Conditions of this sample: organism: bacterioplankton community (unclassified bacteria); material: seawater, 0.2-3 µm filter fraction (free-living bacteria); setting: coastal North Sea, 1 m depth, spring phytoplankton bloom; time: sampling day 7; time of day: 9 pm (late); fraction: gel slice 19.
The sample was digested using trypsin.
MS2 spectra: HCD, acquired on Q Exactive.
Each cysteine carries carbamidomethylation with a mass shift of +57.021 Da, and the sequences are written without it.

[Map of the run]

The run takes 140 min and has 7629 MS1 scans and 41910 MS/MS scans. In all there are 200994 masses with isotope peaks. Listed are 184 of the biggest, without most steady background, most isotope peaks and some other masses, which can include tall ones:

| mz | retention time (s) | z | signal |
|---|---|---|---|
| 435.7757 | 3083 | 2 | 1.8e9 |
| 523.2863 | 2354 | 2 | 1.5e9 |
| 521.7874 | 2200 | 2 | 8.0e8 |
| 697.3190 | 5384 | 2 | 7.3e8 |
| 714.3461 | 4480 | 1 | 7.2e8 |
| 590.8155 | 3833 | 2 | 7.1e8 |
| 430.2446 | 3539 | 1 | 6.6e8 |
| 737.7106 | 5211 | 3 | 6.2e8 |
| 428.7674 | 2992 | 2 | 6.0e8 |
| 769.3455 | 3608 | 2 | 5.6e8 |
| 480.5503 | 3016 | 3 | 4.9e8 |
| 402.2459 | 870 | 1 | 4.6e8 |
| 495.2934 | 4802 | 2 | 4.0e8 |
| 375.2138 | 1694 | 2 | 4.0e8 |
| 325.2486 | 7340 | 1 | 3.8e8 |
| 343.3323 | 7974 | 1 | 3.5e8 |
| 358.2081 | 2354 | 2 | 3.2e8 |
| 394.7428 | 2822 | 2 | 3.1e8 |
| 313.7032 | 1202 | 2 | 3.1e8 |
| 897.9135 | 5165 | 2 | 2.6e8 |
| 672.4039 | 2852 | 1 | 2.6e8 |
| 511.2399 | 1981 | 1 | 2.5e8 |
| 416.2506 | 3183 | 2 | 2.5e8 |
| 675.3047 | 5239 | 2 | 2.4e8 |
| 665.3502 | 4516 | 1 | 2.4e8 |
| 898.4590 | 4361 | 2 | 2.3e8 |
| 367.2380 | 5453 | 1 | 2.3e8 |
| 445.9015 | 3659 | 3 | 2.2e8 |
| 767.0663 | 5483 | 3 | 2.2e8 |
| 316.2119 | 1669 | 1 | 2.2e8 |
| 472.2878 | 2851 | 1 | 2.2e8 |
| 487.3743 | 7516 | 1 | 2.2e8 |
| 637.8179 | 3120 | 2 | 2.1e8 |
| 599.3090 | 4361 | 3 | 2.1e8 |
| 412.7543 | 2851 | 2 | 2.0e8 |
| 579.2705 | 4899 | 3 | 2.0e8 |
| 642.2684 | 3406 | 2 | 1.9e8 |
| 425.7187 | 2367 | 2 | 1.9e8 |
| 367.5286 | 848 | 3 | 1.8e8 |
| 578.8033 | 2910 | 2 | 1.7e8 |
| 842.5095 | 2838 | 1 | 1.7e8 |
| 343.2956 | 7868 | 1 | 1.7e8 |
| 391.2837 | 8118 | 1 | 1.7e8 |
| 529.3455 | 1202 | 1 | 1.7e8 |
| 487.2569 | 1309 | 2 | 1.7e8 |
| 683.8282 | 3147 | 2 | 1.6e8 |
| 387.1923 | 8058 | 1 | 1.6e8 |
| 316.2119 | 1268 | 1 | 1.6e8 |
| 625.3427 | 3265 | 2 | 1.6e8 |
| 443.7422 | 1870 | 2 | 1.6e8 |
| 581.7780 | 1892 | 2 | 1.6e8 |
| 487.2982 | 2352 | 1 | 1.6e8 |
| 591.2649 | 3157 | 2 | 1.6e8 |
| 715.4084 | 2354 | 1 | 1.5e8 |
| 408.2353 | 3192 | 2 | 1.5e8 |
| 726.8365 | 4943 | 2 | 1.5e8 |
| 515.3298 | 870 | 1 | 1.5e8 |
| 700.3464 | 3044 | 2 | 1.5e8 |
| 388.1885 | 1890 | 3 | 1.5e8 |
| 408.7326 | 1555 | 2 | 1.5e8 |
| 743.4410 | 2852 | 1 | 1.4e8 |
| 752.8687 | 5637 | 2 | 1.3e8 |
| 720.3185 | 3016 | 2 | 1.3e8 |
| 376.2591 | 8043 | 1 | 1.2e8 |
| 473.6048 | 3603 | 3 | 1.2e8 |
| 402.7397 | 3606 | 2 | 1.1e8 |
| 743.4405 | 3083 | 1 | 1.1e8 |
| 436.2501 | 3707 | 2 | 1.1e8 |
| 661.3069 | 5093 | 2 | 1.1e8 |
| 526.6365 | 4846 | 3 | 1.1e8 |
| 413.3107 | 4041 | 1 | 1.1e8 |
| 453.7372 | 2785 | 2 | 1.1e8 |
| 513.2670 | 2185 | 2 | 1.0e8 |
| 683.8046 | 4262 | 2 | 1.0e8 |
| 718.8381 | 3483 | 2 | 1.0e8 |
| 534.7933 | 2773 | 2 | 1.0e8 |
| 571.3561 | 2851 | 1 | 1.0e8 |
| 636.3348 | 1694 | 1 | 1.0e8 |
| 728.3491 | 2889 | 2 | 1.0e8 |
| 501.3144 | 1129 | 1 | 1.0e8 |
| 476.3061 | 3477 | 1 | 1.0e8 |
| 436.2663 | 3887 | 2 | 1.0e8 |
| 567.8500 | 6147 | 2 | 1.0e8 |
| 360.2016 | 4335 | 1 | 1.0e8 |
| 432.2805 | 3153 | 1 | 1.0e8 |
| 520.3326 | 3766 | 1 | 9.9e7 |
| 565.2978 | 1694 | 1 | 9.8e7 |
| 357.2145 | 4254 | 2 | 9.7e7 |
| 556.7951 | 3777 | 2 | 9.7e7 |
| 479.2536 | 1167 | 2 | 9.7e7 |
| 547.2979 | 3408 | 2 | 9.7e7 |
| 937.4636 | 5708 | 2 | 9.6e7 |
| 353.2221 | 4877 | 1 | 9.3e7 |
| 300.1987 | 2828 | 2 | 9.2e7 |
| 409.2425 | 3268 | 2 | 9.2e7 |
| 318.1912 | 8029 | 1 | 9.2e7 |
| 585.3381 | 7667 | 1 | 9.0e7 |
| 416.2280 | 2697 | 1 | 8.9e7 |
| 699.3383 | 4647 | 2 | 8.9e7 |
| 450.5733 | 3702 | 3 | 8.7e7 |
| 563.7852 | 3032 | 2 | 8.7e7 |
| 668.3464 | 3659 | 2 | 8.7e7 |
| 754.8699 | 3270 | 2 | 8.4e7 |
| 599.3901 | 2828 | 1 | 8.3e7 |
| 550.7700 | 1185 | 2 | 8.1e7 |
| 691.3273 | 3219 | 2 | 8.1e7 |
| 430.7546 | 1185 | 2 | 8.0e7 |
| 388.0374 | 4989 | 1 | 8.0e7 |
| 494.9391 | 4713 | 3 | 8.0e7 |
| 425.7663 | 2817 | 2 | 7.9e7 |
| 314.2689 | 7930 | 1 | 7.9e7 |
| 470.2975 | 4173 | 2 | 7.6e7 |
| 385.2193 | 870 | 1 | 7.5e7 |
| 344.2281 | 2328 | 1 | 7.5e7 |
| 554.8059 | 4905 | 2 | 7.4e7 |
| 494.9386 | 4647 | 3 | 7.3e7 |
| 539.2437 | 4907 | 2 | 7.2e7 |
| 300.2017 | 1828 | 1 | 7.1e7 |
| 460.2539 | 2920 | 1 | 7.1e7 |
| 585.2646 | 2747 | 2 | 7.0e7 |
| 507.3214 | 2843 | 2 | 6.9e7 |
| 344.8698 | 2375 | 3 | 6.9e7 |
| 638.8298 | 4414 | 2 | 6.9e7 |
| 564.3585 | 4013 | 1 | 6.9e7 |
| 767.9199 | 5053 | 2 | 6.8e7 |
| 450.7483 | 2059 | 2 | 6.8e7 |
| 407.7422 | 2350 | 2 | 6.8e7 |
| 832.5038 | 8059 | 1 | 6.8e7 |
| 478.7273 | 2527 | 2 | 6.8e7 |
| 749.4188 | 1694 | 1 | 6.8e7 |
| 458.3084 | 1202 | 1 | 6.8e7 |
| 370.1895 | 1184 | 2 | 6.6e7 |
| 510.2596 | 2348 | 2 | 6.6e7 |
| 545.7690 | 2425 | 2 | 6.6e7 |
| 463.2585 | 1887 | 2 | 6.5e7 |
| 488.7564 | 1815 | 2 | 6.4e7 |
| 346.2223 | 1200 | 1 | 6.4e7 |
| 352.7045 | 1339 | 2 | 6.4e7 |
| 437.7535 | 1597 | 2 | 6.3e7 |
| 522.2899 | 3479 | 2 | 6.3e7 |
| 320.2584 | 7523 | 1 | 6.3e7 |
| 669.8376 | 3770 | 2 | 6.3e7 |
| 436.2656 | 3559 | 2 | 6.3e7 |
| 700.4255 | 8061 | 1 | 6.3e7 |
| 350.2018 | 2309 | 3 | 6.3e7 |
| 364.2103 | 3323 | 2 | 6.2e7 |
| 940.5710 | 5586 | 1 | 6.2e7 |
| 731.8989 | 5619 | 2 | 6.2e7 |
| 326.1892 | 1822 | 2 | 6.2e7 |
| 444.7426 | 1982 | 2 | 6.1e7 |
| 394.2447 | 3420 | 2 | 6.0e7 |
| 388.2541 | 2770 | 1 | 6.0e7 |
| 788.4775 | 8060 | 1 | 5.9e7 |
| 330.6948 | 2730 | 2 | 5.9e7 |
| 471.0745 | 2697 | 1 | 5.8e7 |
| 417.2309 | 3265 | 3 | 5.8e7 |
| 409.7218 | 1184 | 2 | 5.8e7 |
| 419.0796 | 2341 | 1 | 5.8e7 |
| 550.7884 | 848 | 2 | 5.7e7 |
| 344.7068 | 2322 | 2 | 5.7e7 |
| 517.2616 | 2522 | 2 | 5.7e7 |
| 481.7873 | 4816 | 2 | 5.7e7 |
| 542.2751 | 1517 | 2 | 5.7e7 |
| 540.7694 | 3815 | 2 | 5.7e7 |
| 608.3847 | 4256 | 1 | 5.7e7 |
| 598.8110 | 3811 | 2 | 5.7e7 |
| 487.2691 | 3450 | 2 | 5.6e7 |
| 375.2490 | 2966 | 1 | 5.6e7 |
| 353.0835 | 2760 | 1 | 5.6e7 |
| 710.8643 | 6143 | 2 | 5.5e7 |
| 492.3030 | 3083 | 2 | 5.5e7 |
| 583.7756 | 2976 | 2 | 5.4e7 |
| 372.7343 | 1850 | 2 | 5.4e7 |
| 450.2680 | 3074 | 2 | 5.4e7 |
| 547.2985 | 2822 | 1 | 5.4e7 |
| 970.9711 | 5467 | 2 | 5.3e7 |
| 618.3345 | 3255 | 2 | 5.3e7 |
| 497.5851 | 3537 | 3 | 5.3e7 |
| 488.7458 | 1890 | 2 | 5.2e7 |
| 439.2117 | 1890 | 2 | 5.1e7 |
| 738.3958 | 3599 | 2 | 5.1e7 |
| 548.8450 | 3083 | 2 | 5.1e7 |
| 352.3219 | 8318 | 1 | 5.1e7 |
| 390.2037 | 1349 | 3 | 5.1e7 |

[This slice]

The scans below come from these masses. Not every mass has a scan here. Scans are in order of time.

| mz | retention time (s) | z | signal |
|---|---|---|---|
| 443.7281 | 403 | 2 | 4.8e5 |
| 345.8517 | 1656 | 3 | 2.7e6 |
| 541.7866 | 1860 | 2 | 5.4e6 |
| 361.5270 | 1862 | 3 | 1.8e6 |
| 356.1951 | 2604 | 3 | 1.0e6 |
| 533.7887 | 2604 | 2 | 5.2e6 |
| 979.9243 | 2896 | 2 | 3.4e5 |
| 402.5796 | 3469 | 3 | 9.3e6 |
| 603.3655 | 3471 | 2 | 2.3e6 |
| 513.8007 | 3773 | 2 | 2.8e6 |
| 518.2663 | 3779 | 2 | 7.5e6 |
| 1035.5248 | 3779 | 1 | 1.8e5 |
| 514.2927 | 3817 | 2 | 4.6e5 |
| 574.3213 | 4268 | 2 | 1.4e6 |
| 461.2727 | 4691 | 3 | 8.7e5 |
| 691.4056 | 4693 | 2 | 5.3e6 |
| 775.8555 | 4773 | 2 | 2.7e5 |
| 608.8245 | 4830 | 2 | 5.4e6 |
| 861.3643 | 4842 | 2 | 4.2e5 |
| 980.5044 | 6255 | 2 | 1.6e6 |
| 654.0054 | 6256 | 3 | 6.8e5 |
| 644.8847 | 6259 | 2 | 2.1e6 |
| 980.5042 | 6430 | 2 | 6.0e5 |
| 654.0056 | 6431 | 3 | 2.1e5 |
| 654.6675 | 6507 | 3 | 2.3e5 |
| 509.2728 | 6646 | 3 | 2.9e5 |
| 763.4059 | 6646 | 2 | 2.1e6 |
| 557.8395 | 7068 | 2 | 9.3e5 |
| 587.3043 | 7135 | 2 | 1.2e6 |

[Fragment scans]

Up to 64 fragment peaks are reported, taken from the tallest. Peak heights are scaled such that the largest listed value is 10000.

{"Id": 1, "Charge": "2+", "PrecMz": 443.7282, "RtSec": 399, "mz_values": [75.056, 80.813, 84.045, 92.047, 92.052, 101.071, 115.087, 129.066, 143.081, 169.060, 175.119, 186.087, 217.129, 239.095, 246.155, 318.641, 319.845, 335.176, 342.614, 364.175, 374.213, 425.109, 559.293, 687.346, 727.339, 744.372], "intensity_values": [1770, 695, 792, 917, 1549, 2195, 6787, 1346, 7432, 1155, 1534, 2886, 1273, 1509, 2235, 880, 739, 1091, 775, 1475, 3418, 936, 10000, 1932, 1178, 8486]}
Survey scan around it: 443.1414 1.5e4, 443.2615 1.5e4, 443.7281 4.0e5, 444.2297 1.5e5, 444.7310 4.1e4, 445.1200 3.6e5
Assignments:
mz,ion
175.119,y1+
246.155,y2+
374.213,y3+
559.293,y5+
687.346,y6+
744.372,y7+
143.081,b2+
364.175,y7-NH3++
115.087,a2+
129.066,int(AG)
186.087,int(GQ)
84.045,imm(Q-NH3)
101.071,imm(Q)
Call: AAGQNAQAR
Confidence: 0.90
Not ruled out: none found

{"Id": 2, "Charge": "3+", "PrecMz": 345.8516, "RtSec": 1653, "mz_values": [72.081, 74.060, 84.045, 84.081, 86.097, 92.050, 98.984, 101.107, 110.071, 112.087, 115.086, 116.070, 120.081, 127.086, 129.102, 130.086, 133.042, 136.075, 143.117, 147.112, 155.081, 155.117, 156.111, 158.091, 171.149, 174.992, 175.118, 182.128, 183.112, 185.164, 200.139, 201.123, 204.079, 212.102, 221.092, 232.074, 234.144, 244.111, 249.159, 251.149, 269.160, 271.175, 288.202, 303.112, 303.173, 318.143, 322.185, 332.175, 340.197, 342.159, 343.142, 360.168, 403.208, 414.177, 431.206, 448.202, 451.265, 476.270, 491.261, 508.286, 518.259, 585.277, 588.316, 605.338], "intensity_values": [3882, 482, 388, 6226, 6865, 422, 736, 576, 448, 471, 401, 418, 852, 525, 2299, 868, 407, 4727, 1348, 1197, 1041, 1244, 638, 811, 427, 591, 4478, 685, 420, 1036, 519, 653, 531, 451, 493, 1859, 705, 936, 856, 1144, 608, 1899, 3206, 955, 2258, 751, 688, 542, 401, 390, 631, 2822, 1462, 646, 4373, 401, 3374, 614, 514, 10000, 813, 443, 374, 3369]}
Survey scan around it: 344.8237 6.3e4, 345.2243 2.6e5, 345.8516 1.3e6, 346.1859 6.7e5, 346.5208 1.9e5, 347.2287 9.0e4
Assignments:
mz,ion
175.118,y1+
288.202,y2+
451.265,y3+
508.286,y4+
605.338,y5+
303.173,y5++
200.139,b2+
360.168,b3+
431.206,b4+
585.277,b6+
158.091,y1-NH3+
271.175,y2-NH3+
491.261,y4-NH3+
588.316,y5-NH3+
182.128,b2-H2O+
183.112,b2-NH3+
342.159,b3-H2O+
343.142,b3-NH3+
414.177,b4-NH3+
101.107,a1+
332.175,a3+
403.208,a4+
127.086,int(PG-CO)
155.081,int(PG)
204.079,int(AC-CO)
221.092,int(GY)
232.074,int(AC)
303.112,int(ACA)
318.143,int(PGY)
84.081,imm(K-NH3)
86.097,imm(L/I)
112.087,imm(R-NH3)
133.042,imm(C(cam))
136.075,imm(Y)
Call: KACAPGYIR
Confidence: 0.99
Not ruled out: none found

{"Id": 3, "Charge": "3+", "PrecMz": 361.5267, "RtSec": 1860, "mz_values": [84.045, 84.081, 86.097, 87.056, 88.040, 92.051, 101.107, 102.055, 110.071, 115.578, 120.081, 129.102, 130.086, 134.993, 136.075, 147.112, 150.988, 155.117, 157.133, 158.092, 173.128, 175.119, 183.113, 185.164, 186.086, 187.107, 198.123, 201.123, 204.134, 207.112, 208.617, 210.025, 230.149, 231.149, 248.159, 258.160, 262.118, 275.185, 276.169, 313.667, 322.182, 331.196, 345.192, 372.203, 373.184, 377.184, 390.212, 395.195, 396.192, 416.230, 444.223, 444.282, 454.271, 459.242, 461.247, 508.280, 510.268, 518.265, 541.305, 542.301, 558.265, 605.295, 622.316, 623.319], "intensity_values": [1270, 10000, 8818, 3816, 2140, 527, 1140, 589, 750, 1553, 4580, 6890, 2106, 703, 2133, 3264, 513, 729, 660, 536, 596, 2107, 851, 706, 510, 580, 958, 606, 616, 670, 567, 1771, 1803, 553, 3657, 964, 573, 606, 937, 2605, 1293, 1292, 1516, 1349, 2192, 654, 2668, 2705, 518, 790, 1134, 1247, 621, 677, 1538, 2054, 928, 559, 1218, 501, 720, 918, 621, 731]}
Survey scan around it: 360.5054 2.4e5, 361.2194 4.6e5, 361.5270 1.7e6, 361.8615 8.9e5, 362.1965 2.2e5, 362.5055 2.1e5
Assignments:
mz,ion
147.112,y1+
248.159,y2+
395.195,y3+
508.280,y4+
622.316,y5+
276.169,b2+
390.212,b3+
461.247,b4+
129.102,y1-H2O+
130.086,y1-NH3+
230.149,y2-H2O+
115.578,y2-H2O++
331.196,y3-CH4SO+
377.184,y3-H2O+
444.282,y4-CH4SO+
605.295,y5-NH3+
258.160,b2-H2O+
372.203,b3-H2O+
373.184,b3-NH3+
444.223,b4-NH3+
558.265,b5-NH3+
101.107,a1+
158.092,int(NA-CO)
186.086,int(NA)
262.118,int(FN)
84.081,imm(K-NH3)
86.097,imm(L/I)
87.056,imm(N)
120.081,imm(F)
Call: KFNANLM[Oxidation]TK
Confidence: 0.99
Not ruled out: none found

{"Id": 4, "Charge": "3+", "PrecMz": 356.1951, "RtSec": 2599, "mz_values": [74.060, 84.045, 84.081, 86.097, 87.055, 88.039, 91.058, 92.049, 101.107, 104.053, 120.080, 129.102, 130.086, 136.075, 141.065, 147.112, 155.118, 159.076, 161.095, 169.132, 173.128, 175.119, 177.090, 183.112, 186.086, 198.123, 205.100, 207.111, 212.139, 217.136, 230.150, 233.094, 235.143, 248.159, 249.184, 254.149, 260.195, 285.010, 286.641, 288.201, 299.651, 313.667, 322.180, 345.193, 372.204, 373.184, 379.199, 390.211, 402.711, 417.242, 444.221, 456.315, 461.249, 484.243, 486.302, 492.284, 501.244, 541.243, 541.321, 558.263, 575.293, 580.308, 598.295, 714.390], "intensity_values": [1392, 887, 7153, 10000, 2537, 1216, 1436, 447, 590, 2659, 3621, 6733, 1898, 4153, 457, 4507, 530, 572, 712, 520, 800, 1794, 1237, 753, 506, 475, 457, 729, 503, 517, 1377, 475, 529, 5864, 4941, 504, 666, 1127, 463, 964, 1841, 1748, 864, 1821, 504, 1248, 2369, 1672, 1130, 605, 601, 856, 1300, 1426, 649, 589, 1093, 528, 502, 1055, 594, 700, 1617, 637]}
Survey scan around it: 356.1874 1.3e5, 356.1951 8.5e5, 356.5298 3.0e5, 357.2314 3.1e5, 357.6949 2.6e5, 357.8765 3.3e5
Against scan 3, the neutral mass is about 15.99 Da lighter. Recurring here: that scan's b3+, b4+, y1+ and y2+. Shifted by that mass: scan 3's y3+ to 379.199, y4+ to 492.284.
Assignments:
mz,ion
147.112,y1+
74.060,y1++
248.159,y2+
379.199,y3+
492.284,y4+
390.211,b3+
461.249,b4+
575.293,b5+
129.102,y1-H2O+
130.086,y1-NH3+
230.150,y2-H2O+
372.204,b3-H2O+
373.184,b3-NH3+
444.221,b4-NH3+
558.263,b5-NH3+
101.107,a1+
186.086,int(NA)
205.100,int(MT-CO)
233.094,int(MT)
84.081,imm(K-NH3)
86.097,imm(L/I)
87.055,imm(N)
104.053,imm(M)
120.080,imm(F)
Call: KFNANLMTK
Confidence: 0.99
Not ruled out: none found

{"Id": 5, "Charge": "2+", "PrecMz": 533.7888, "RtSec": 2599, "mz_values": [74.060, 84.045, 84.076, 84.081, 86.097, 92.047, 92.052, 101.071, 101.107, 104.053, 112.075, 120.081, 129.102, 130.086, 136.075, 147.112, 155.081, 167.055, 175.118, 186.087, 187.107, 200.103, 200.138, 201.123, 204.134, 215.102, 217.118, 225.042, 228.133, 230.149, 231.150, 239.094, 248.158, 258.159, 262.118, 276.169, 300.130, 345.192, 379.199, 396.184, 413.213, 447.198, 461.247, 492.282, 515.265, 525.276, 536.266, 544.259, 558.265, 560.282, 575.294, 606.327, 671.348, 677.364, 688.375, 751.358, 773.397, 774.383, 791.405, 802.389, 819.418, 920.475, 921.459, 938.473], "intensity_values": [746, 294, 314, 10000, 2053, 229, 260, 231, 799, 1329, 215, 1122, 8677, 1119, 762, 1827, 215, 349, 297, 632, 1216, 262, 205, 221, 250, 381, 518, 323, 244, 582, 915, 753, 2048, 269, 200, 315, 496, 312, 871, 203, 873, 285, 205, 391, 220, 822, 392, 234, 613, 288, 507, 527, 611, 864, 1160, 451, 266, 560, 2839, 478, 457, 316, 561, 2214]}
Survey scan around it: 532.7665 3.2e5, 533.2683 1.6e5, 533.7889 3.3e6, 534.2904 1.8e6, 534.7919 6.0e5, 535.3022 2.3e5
The same neutral mass as scan 4, in a different charge state and at about the same time. Shared peaks include scan 4's b4+, b5+, y1+, y2+, y3+ and y4+.
Assignments:
mz,ion
147.112,y1+
248.158,y2+
379.199,y3+
492.282,y4+
606.327,y5+
677.364,y6+
791.405,y7+
938.473,y8+
276.169,b2+
461.247,b4+
575.294,b5+
688.375,b6+
819.418,b7+
129.102,y1-H2O+
130.086,y1-NH3+
230.149,y2-H2O+
773.397,y7-H2O+
774.383,y7-NH3+
258.159,b2-H2O+
558.265,b5-NH3+
671.348,b6-NH3+
802.389,b7-NH3+
101.107,a1+
525.276,precursor-NH3++
186.087,int(NA)
200.138,int(NL-CO)
228.133,int(NL)
262.118,int(FN)
300.130,int(NAN)
413.213,int(NANL)
447.198,int(FNAN)
74.060,imm(T)
84.081,imm(K-NH3)
86.097,imm(L/I)
104.053,imm(M)
120.081,imm(F)
Call: KFNANLMTK
Confidence: 0.99
Not ruled out: none found

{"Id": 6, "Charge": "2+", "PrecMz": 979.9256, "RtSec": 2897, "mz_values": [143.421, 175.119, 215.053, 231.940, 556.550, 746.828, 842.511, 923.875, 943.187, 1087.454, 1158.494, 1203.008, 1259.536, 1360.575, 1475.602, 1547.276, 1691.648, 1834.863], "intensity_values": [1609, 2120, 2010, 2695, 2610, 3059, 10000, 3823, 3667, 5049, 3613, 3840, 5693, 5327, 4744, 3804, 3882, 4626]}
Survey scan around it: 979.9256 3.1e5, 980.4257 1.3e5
Assignments:
mz,ion
175.119,y1+
1087.454,y9+
1158.494,y10+
1259.536,y11+
1360.575,y12+
1475.602,y13+
Call: IPDSADTTATSTNCAYDR
Confidence: 0.90
Not ruled out: none found

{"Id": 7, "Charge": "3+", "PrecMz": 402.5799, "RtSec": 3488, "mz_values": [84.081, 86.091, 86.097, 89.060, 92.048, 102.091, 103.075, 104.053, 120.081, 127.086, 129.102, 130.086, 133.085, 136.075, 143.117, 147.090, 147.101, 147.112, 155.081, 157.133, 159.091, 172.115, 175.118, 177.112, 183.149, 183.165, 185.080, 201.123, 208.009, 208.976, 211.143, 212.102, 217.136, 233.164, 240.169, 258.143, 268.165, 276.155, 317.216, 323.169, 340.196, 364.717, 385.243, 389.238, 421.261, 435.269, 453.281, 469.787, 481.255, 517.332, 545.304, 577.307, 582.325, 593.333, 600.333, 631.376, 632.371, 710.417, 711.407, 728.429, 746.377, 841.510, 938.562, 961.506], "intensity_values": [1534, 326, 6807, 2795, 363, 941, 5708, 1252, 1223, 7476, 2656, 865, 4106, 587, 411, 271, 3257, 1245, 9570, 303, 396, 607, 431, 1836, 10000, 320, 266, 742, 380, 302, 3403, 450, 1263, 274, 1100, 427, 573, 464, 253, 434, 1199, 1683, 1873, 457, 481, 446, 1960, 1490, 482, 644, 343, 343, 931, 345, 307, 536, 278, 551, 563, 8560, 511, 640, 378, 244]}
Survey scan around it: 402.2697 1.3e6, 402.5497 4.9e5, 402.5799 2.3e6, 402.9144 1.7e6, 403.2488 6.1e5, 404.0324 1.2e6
Assignments:
mz,ion
147.112,y1+
276.155,y2+
389.238,y3+
517.332,y4+
631.376,y5+
728.429,y6+
364.717,y6++
841.510,y7+
421.261,y7++
938.562,y8+
469.787,y8++
155.081,b2+
268.165,b3+
129.102,y1-H2O+
130.086,y1-NH3+
258.143,y2-H2O+
710.417,y6-H2O+
711.407,y6-NH3+
127.086,a2+
240.169,a3+
183.149,int(PI-CO)
211.143,int(PI)
212.102,int(PN)
340.196,int(PNK)
453.281,int(LPNK)
582.325,int(PNKIE)
632.371,int(PIPLPN)
84.081,imm(K-NH3)
86.097,imm(L/I)
Call: GPIPLPNKIEK
Confidence: 0.99
Not ruled out: none found

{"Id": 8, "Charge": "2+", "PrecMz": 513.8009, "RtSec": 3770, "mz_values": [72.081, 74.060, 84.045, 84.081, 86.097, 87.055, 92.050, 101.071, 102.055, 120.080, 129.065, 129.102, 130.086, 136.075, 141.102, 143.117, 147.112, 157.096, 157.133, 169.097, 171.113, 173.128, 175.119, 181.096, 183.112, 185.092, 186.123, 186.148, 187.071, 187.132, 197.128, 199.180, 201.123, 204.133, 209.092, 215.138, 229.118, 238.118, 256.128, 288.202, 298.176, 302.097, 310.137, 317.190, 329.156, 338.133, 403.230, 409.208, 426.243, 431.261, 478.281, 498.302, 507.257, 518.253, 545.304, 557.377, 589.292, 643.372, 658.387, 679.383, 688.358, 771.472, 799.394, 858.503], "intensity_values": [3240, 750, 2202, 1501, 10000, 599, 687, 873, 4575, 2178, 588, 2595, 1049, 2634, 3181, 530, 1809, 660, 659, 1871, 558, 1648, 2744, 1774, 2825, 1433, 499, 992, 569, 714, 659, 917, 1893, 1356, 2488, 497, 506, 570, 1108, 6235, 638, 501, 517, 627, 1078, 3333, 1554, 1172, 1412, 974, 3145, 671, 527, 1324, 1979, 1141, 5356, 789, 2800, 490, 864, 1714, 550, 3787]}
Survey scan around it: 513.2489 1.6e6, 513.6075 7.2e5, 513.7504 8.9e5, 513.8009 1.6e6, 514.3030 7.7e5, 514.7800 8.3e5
Assignments:
mz,ion
147.112,y1+
204.133,y2+
431.261,y5+
545.304,y6+
658.387,y7+
771.472,y8+
858.503,y9+
478.281,y10++
169.097,b2+
256.128,b3+
129.102,y1-H2O+
130.086,y1-NH3+
186.123,y2-H2O+
238.118,b3-H2O+
141.102,a2+
298.176,int(PSL)
84.081,imm(K-NH3)
86.097,imm(L/I)
87.055,imm(N)
Call: APSLLNGGLGK
Confidence: 0.99
Not ruled out: none found

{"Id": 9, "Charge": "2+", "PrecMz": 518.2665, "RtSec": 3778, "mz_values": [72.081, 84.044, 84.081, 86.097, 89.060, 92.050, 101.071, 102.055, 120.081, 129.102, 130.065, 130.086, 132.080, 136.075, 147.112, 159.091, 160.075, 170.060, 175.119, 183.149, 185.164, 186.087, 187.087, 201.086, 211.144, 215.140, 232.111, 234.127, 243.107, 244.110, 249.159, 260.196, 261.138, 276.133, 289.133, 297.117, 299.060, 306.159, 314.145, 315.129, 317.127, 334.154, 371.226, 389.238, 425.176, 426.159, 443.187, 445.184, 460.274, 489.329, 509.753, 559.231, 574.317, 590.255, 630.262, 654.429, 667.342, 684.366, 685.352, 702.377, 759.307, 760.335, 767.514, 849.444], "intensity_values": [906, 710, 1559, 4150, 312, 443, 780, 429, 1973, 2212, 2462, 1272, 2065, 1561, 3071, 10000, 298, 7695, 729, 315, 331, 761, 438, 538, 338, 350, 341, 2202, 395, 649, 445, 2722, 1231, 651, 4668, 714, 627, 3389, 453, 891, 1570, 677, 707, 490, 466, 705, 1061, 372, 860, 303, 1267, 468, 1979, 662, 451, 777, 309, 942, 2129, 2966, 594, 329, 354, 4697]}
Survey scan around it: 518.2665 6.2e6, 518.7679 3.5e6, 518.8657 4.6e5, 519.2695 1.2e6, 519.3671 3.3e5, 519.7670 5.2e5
Assignments:
mz,ion
147.112,y1+
260.196,y2+
389.238,y3+
460.274,y4+
574.317,y5+
702.377,y6+
849.444,y7+
334.154,b2+
129.102,y1-H2O+
130.086,y1-NH3+
371.226,y3-H2O+
684.366,y6-H2O+
685.352,y6-NH3+
445.184,b3-NH3+
559.231,b4-NH3+
630.262,b5-NH3+
759.307,b6-NH3+
306.159,a2+
509.753,precursor-NH3++
186.087,int(NA)
201.086,int(AE)
243.107,int(QN)
276.133,int(FQ)
297.117,int(NAE-H2O)
314.145,int(QNA)
315.129,int(NAE)
443.187,int(QNAE)
84.044,imm(E-H2O)
84.081,imm(K-NH3)
86.097,imm(L/I)
101.071,imm(Q)
102.055,imm(E)
120.081,imm(F)
159.091,imm(W)
Call: WFQNAELK
Confidence: 0.99
Not ruled out: none found

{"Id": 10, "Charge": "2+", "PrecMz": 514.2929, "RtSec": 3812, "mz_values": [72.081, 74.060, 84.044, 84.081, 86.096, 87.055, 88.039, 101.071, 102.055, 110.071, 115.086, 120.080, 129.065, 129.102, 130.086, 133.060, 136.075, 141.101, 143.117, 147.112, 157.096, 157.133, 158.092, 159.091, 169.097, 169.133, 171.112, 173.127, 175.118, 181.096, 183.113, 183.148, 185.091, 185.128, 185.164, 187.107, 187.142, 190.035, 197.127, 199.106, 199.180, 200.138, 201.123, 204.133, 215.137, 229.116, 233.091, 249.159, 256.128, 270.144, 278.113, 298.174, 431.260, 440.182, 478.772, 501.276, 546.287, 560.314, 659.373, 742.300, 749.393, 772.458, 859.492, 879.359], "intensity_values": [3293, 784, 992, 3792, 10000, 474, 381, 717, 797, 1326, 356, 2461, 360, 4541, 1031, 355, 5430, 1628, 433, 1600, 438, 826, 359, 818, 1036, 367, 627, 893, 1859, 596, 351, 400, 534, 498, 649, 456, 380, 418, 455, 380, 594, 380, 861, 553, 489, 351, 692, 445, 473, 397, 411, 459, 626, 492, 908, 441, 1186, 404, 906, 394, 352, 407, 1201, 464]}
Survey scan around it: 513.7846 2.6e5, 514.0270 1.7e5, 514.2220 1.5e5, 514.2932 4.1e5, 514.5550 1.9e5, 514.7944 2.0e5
Relative to scan 8, the neutral mass is about 0.98 Da heavier. The peaks in common include scan 8's b2+, b3+, y1+, y2+ and y5+. Moved by the same mass, divided by the ion's charge: scan 8's y6+ to 546.287, y7+ to 659.373, y8+ to 772.458, y9+ to 859.492, y10++ to 478.772.
Assignments:
mz,ion
147.112,y1+
204.133,y2+
431.260,y5+
546.287,y6+
659.373,y7+
772.458,y8+
859.492,y9+
478.772,y10++
169.097,b2+
256.128,b3+
129.102,y1-H2O+
130.086,y1-NH3+
187.107,y2-NH3+
141.101,a2+
298.174,int(PSL)
84.081,imm(K-NH3)
86.096,imm(L/I)
Call: APSLLN[Deamidated]GGLGK
Confidence: 0.99
Not ruled out: none found

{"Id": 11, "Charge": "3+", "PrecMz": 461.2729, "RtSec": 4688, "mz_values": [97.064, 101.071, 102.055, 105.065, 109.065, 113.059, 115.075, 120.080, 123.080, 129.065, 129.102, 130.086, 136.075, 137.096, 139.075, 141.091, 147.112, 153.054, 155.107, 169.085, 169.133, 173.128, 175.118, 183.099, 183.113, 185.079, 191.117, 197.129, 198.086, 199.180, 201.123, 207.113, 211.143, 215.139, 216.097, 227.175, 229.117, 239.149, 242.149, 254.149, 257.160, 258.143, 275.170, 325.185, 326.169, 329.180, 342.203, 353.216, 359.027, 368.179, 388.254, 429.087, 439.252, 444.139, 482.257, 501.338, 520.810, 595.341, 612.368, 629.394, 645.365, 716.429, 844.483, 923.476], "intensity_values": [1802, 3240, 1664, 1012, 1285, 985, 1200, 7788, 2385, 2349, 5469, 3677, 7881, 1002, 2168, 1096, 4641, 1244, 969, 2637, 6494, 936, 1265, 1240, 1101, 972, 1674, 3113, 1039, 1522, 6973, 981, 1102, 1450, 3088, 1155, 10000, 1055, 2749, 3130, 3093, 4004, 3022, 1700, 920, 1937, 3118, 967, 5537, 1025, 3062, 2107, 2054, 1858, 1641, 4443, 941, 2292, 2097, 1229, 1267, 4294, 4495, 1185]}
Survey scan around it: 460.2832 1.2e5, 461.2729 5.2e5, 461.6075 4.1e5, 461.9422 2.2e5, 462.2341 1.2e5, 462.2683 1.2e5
Assignments:
mz,ion
147.112,y1+
275.170,y2+
388.254,y3+
501.338,y4+
629.394,y5+
716.429,y6+
844.483,y8+
520.810,y10++
229.117,b2+
342.203,b3+
439.252,b4+
595.341,b6+
129.102,y1-H2O+
130.086,y1-NH3+
257.160,y2-H2O+
258.143,y2-NH3+
612.368,y5-NH3+
201.123,a2+
198.086,int(GAS-H2O)
216.097,int(GAS)
254.149,int(PVG)
325.185,int(PVGA)
329.180,int(SQL)
101.071,imm(Q)
102.055,imm(E)
Call: VEIPVGASQLIQK
Confidence: 0.99
Not ruled out: none found

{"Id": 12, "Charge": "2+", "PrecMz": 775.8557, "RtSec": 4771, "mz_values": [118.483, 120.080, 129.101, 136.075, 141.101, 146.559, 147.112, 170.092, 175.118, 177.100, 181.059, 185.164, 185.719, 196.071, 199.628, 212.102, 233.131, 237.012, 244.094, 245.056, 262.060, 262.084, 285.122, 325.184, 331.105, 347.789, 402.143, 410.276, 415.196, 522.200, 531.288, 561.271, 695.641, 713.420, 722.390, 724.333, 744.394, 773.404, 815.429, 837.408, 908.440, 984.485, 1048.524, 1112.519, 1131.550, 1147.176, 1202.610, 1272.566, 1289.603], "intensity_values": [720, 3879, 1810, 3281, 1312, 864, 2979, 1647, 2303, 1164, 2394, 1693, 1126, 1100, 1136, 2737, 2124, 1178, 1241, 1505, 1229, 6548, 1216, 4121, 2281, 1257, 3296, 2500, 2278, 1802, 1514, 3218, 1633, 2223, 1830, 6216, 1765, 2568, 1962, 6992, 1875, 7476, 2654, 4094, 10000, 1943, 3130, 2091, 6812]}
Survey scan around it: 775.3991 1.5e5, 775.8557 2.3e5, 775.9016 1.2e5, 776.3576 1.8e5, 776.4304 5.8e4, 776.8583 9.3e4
Assignments:
mz,ion
175.118,y1+
561.271,y5+
724.333,y6+
837.408,y7+
984.485,y8+
1131.550,y9+
262.084,b2+
245.056,b2-NH3+
331.105,b3-H2O+
402.143,b4-H2O+
120.080,imm(F)
136.075,imm(Y)
Call: NM[Oxidation]SAFFLYSNANR
Confidence: 0.99
Not ruled out: none found

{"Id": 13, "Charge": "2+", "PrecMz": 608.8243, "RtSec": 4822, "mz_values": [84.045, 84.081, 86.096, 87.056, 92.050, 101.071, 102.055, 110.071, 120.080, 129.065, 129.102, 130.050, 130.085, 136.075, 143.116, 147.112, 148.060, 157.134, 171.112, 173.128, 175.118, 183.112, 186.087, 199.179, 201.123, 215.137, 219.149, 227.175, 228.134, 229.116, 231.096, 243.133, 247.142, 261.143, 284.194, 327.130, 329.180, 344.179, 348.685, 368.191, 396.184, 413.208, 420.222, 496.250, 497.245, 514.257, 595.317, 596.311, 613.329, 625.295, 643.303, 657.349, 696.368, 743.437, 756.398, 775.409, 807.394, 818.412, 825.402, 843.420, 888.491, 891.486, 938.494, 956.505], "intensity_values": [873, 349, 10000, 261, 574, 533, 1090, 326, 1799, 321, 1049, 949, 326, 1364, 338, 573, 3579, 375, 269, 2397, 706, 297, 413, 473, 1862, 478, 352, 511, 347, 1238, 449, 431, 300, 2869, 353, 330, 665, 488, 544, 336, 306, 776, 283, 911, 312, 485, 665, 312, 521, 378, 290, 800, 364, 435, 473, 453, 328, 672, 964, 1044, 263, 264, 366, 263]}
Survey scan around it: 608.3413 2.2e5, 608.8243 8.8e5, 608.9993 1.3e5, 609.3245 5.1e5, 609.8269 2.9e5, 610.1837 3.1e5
Assignments: none made
Call: unassigned

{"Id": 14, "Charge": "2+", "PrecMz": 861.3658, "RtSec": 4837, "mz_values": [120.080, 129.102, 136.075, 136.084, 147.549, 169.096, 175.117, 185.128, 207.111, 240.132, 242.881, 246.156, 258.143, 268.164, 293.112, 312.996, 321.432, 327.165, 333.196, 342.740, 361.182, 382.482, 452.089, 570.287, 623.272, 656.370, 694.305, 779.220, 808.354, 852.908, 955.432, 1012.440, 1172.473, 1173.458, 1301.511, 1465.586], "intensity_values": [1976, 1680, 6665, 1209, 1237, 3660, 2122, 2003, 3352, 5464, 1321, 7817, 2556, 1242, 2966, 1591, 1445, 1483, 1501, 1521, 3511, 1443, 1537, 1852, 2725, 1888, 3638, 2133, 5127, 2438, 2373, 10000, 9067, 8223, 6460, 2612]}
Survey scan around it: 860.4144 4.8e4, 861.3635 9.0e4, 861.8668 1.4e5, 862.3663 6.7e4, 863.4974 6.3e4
Assignments:
mz,ion
175.117,y1+
246.156,y2+
361.182,y3+
623.272,y5+
694.305,y6+
808.354,y7+
955.432,y8+
1012.440,y9+
1172.473,y10+
1301.511,y11+
258.143,b3+
169.096,b2-H2O+
240.132,b3-H2O+
293.112,int(YE)
120.080,imm(F)
136.075,imm(Y)
Call: VSAYECGFNAFDDAR
Confidence: 0.99
Not ruled out: none found

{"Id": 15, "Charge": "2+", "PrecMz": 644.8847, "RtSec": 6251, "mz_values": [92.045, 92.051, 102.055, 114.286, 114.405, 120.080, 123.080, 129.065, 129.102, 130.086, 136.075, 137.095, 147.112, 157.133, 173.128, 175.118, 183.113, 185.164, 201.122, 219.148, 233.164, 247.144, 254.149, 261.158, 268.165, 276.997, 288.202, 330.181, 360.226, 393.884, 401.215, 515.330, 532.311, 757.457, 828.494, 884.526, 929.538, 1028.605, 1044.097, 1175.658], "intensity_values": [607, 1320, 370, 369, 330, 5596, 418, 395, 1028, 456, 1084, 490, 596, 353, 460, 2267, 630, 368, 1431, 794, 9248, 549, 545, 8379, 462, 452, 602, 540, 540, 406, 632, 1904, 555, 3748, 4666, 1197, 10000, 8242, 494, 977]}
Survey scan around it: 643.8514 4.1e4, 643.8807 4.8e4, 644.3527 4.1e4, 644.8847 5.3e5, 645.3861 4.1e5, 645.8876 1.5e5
Assignments: none made
Call: not identified

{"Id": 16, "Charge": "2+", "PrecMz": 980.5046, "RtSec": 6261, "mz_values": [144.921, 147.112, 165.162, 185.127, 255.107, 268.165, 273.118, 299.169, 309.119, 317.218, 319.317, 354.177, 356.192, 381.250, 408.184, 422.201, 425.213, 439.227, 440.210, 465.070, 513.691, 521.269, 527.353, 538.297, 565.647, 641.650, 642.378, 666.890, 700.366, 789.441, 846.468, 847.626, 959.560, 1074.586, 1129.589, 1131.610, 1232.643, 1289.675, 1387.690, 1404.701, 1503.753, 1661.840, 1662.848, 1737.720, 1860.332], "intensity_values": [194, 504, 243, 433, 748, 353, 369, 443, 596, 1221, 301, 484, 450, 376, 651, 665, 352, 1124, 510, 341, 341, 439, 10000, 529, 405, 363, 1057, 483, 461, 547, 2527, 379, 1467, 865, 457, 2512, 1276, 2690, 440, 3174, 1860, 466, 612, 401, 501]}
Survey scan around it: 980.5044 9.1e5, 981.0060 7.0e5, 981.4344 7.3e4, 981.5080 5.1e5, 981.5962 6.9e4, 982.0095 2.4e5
Assignments:
mz,ion
147.112,y1+
317.218,y3+
527.353,y5+
642.378,y6+
789.441,y7+
846.468,y8+
959.560,y9+
1074.586,y10+
1131.610,y11+
1232.643,y12+
1289.675,y13+
1404.701,y14+
1503.753,y15+
1661.840,y17+
185.127,b2+
299.169,b3+
356.192,b4+
1387.690,y14-NH3+
439.227,b5-H2O+
440.210,b5-NH3+
538.297,b6-H2O+
255.107,int(NGT-H2O)
268.165,int(PLG)
273.118,int(NGT)
381.250,int(PLGL)
1662.848,y17+ M+1
Call: LANGTVDGTGDIGFDPLGLK
Confidence: 0.99
Not ruled out: none found

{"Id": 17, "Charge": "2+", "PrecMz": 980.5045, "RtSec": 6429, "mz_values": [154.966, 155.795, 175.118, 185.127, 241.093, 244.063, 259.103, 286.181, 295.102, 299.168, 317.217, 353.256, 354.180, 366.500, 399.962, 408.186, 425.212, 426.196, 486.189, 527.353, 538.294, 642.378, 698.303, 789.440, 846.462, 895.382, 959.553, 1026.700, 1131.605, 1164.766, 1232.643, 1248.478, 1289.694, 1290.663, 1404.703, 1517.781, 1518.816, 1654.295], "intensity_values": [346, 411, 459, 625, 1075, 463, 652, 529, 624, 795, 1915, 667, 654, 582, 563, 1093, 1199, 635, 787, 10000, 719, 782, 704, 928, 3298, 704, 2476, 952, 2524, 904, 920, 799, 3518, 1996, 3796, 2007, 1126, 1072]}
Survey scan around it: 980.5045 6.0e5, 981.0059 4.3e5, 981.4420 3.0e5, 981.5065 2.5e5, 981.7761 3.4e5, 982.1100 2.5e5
Same precursor as scan 16, but 3 min later. Shared peaks include scan 16's y6+, y7+, y8+, y9+, y11+, y12+, y13+ and y14+.
Assignments:
mz,ion
317.217,y3+
527.353,y5+
642.378,y6+
789.440,y7+
846.462,y8+
959.553,y9+
1131.605,y11+
1232.643,y12+
1289.694,y13+
1404.703,y14+
185.127,b2+
299.168,b3+
538.294,b6-H2O+
Call: LANGTVDGTGDIGFDPLGLK
Confidence: 0.99
Not ruled out: none found

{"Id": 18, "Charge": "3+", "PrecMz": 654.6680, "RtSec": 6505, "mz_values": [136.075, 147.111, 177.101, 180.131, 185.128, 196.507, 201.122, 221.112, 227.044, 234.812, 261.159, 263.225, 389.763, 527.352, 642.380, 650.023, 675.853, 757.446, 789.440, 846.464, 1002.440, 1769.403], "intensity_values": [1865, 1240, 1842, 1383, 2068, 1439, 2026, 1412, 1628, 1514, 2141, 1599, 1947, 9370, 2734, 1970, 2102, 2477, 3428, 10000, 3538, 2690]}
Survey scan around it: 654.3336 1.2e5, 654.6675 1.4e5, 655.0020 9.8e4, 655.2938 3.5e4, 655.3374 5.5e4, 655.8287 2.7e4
Assignments:
mz,ion
147.111,y1+
527.352,y5+
642.380,y6+
789.440,y7+
846.464,y8+
185.128,b2+
1002.440,b11+
201.122,int(TV)
Call: LAN[Deamidated]GTVDGTGDIGFDPLGLK with an M+1 precursor
Confidence: 0.90
Not ruled out: none found

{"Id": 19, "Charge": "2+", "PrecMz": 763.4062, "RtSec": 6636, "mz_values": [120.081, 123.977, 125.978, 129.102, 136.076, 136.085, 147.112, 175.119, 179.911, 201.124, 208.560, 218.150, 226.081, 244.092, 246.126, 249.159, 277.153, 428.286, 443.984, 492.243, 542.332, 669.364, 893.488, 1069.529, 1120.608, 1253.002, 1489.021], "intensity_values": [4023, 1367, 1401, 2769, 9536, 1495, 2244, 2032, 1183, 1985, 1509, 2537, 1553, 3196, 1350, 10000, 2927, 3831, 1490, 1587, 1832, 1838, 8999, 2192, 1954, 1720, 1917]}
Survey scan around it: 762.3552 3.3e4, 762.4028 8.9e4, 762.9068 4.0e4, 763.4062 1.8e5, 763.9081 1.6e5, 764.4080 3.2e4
Assignments:
mz,ion
147.112,y1+
218.150,y2+
428.286,y4+
542.332,y5+
893.488,y8+
1120.608,y10+
277.153,b2+
129.102,y1-H2O+
201.124,y2-NH3+
249.159,a2+
226.081,int(EN-H2O)
244.092,int(EN)
120.081,imm(F)
136.076,imm(Y)
Call: YIENIGFFNPLAK
Confidence: 0.99
Not ruled out: none found

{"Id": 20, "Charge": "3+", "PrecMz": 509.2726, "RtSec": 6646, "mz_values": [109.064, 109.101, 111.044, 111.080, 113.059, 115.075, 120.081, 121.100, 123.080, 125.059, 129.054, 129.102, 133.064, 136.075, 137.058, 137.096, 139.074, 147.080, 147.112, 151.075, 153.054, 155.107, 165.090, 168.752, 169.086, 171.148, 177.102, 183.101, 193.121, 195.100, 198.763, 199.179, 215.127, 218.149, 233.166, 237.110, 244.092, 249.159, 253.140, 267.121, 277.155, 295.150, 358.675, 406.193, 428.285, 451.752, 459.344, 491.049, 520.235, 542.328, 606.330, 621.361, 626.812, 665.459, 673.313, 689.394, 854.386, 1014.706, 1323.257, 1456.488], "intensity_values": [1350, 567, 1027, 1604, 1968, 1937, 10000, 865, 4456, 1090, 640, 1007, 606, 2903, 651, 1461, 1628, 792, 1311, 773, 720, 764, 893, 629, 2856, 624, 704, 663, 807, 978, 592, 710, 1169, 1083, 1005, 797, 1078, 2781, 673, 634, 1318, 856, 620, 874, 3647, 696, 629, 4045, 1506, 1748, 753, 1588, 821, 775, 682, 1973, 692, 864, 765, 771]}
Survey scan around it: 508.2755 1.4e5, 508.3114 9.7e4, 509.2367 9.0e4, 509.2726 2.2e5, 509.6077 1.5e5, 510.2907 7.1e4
Same neutral mass as scan 19, in a different charge state and at about the same time. Recurring here: scan 19's b2+, y1+, y2+, y4+ and y5+.
Assignments:
mz,ion
147.112,y1+
218.149,y2+
428.285,y4+
542.328,y5+
689.394,y6+
277.155,b2+
406.193,b3+
520.235,b4+
129.102,y1-H2O+
673.313,b6-NH3+
249.159,a2+
120.081,imm(F)
136.075,imm(Y)
Call: YIENIGFFNPLAK
Confidence: 0.99
Not ruled out: none found

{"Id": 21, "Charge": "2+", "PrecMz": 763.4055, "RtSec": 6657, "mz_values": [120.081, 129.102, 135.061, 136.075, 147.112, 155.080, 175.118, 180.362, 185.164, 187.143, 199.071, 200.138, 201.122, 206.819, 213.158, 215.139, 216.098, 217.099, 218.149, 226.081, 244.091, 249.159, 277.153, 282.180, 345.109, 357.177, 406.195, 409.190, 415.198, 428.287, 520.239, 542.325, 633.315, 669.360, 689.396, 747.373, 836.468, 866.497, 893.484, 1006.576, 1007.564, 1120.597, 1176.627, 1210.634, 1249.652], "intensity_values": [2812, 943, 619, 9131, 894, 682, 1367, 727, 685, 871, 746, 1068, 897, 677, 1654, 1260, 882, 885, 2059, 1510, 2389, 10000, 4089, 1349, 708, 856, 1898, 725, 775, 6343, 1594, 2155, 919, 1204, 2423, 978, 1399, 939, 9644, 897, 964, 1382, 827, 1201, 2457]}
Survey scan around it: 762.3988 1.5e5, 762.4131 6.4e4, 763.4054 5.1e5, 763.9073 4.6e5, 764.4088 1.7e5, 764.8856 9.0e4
The same neutral mass as scan 20, in a different charge state and at about the same time. The peaks in common include scan 20's b2+, b3+, b4+, y1+, y2+, y4+, y5+ and y6+.
Assignments:
mz,ion
147.112,y1+
218.149,y2+
428.287,y4+
542.325,y5+
689.396,y6+
836.468,y7+
893.484,y8+
1006.576,y9+
1120.597,y10+
1249.652,y11+
277.153,b2+
406.195,b3+
520.239,b4+
633.315,b5+
129.102,y1-H2O+
200.138,y2-H2O+
201.122,y2-NH3+
249.159,a2+
216.098,int(EN-CO)
226.081,int(EN-H2O)
244.091,int(EN)
282.180,int(PLA)
357.177,int(IEN)
120.081,imm(F)
136.075,imm(Y)
Call: YIENIGFFNPLAK
Confidence: 0.99
Not ruled out: none found

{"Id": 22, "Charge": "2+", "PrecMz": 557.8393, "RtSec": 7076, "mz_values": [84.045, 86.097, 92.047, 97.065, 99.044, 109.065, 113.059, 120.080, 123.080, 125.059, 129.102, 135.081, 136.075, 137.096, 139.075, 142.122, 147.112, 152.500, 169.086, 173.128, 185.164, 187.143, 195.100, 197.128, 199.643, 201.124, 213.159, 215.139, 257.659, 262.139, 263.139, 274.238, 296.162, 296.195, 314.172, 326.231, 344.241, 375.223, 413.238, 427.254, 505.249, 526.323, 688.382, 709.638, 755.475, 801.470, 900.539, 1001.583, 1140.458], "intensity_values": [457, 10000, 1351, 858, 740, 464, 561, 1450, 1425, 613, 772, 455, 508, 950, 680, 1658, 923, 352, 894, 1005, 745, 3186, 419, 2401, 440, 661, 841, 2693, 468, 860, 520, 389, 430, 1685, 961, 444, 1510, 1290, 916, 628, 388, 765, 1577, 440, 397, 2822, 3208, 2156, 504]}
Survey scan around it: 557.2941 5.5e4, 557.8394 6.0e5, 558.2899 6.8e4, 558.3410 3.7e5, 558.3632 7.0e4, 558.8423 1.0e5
Assignments:
mz,ion
147.112,y1+
262.139,y2+
375.223,y3+
688.382,y6+
801.470,y7+
900.539,y8+
1001.583,y9+
215.139,b2+
129.102,y1-H2O+
197.128,b2-H2O+
296.195,b3-H2O+
187.143,a2+
173.128,int(TV-CO)
185.164,int(VL-CO)
201.124,int(TV)
213.159,int(VL)
296.162,int(LEA-H2O)
314.172,int(LEA)
413.238,int(VLEA)
427.254,int(LEAL)
84.045,imm(E-H2O)
86.097,imm(L/I)
Call: ITVLEALLDK
Confidence: 0.99
Not ruled out: none found

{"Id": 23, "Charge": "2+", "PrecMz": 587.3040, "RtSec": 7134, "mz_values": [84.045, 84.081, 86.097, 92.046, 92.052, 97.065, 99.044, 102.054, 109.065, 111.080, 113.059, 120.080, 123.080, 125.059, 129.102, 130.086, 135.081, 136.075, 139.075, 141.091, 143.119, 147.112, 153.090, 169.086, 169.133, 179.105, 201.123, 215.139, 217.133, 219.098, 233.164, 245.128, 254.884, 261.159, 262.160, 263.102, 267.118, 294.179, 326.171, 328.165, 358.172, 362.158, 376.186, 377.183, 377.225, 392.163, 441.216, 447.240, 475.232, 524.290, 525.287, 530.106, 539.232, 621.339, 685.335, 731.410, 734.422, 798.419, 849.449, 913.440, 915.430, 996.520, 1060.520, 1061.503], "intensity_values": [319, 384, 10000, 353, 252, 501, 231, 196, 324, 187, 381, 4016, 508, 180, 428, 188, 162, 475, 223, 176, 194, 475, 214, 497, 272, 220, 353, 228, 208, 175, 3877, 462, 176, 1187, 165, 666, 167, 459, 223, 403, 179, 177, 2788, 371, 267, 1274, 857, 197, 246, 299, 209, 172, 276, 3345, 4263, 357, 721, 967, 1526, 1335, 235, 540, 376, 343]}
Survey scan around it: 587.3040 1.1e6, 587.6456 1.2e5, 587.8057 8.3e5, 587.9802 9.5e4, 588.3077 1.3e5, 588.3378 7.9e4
Assignments:
mz,ion
147.112,y1+
294.179,y2+
441.216,y3+
685.335,y5+
798.419,y6+
913.440,y7+
1060.520,y8+
261.159,b2+
376.186,b3+
129.102,y1-H2O+
130.086,y1-NH3+
621.339,y5-CH4SO+
734.422,y6-CH4SO+
849.449,y7-CH4SO+
996.520,y8-CH4SO+
358.172,b3-H2O+
233.164,a2+
217.133,int(PF-CO)
245.128,int(PF)
263.102,int(FD)
326.171,int(DLP)
392.163,int(PFM[Oxidation])
539.232,int(PFM[Oxidation]F)
84.081,imm(K-NH3)
86.097,imm(L/I)
120.080,imm(F)
Call: LFDLPFM[Oxidation]FK
Confidence: 0.99
Not ruled out: none found

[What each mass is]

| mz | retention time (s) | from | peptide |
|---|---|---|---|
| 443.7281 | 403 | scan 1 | AAGQNAQAR |
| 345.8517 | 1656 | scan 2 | KACAPGYIR |
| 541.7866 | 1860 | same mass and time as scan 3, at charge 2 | KFNANLM[Oxidation]TK |
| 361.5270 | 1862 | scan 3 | KFNANLM[Oxidation]TK |
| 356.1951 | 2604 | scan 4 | KFNANLMTK |
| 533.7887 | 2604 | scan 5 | KFNANLMTK |
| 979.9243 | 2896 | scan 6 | IPDSADTTATSTNCAYDR |
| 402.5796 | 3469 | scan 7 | GPIPLPNKIEK |
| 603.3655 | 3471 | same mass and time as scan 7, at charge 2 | GPIPLPNKIEK |
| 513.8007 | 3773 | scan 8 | APSLLNGGLGK |
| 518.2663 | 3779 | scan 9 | WFQNAELK |
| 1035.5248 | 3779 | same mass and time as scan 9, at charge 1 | WFQNAELK |
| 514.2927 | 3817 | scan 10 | APSLLN[Deamidated]GGLGK |
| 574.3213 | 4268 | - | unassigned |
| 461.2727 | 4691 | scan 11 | VEIPVGASQLIQK |
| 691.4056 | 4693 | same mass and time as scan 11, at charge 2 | VEIPVGASQLIQK |
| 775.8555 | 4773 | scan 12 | NM[Oxidation]SAFFLYSNANR |
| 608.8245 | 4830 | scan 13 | unassigned |
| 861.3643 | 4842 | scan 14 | VSAYECGFNAFDDAR |
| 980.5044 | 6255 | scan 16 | LANGTVDGTGDIGFDPLGLK |
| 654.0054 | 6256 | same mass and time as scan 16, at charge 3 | LANGTVDGTGDIGFDPLGLK |
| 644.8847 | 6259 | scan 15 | unassigned |
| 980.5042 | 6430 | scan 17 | LANGTVDGTGDIGFDPLGLK |
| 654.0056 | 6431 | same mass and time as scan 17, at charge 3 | LANGTVDGTGDIGFDPLGLK |
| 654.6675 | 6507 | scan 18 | LAN[Deamidated]GTVDGTGDIGFDPLGLK with an M+1 precursor |
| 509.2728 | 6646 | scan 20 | YIENIGFFNPLAK |
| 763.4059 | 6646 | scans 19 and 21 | YIENIGFFNPLAK |
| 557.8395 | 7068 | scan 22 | ITVLEALLDK |
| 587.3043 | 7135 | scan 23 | LFDLPFM[Oxidation]FK |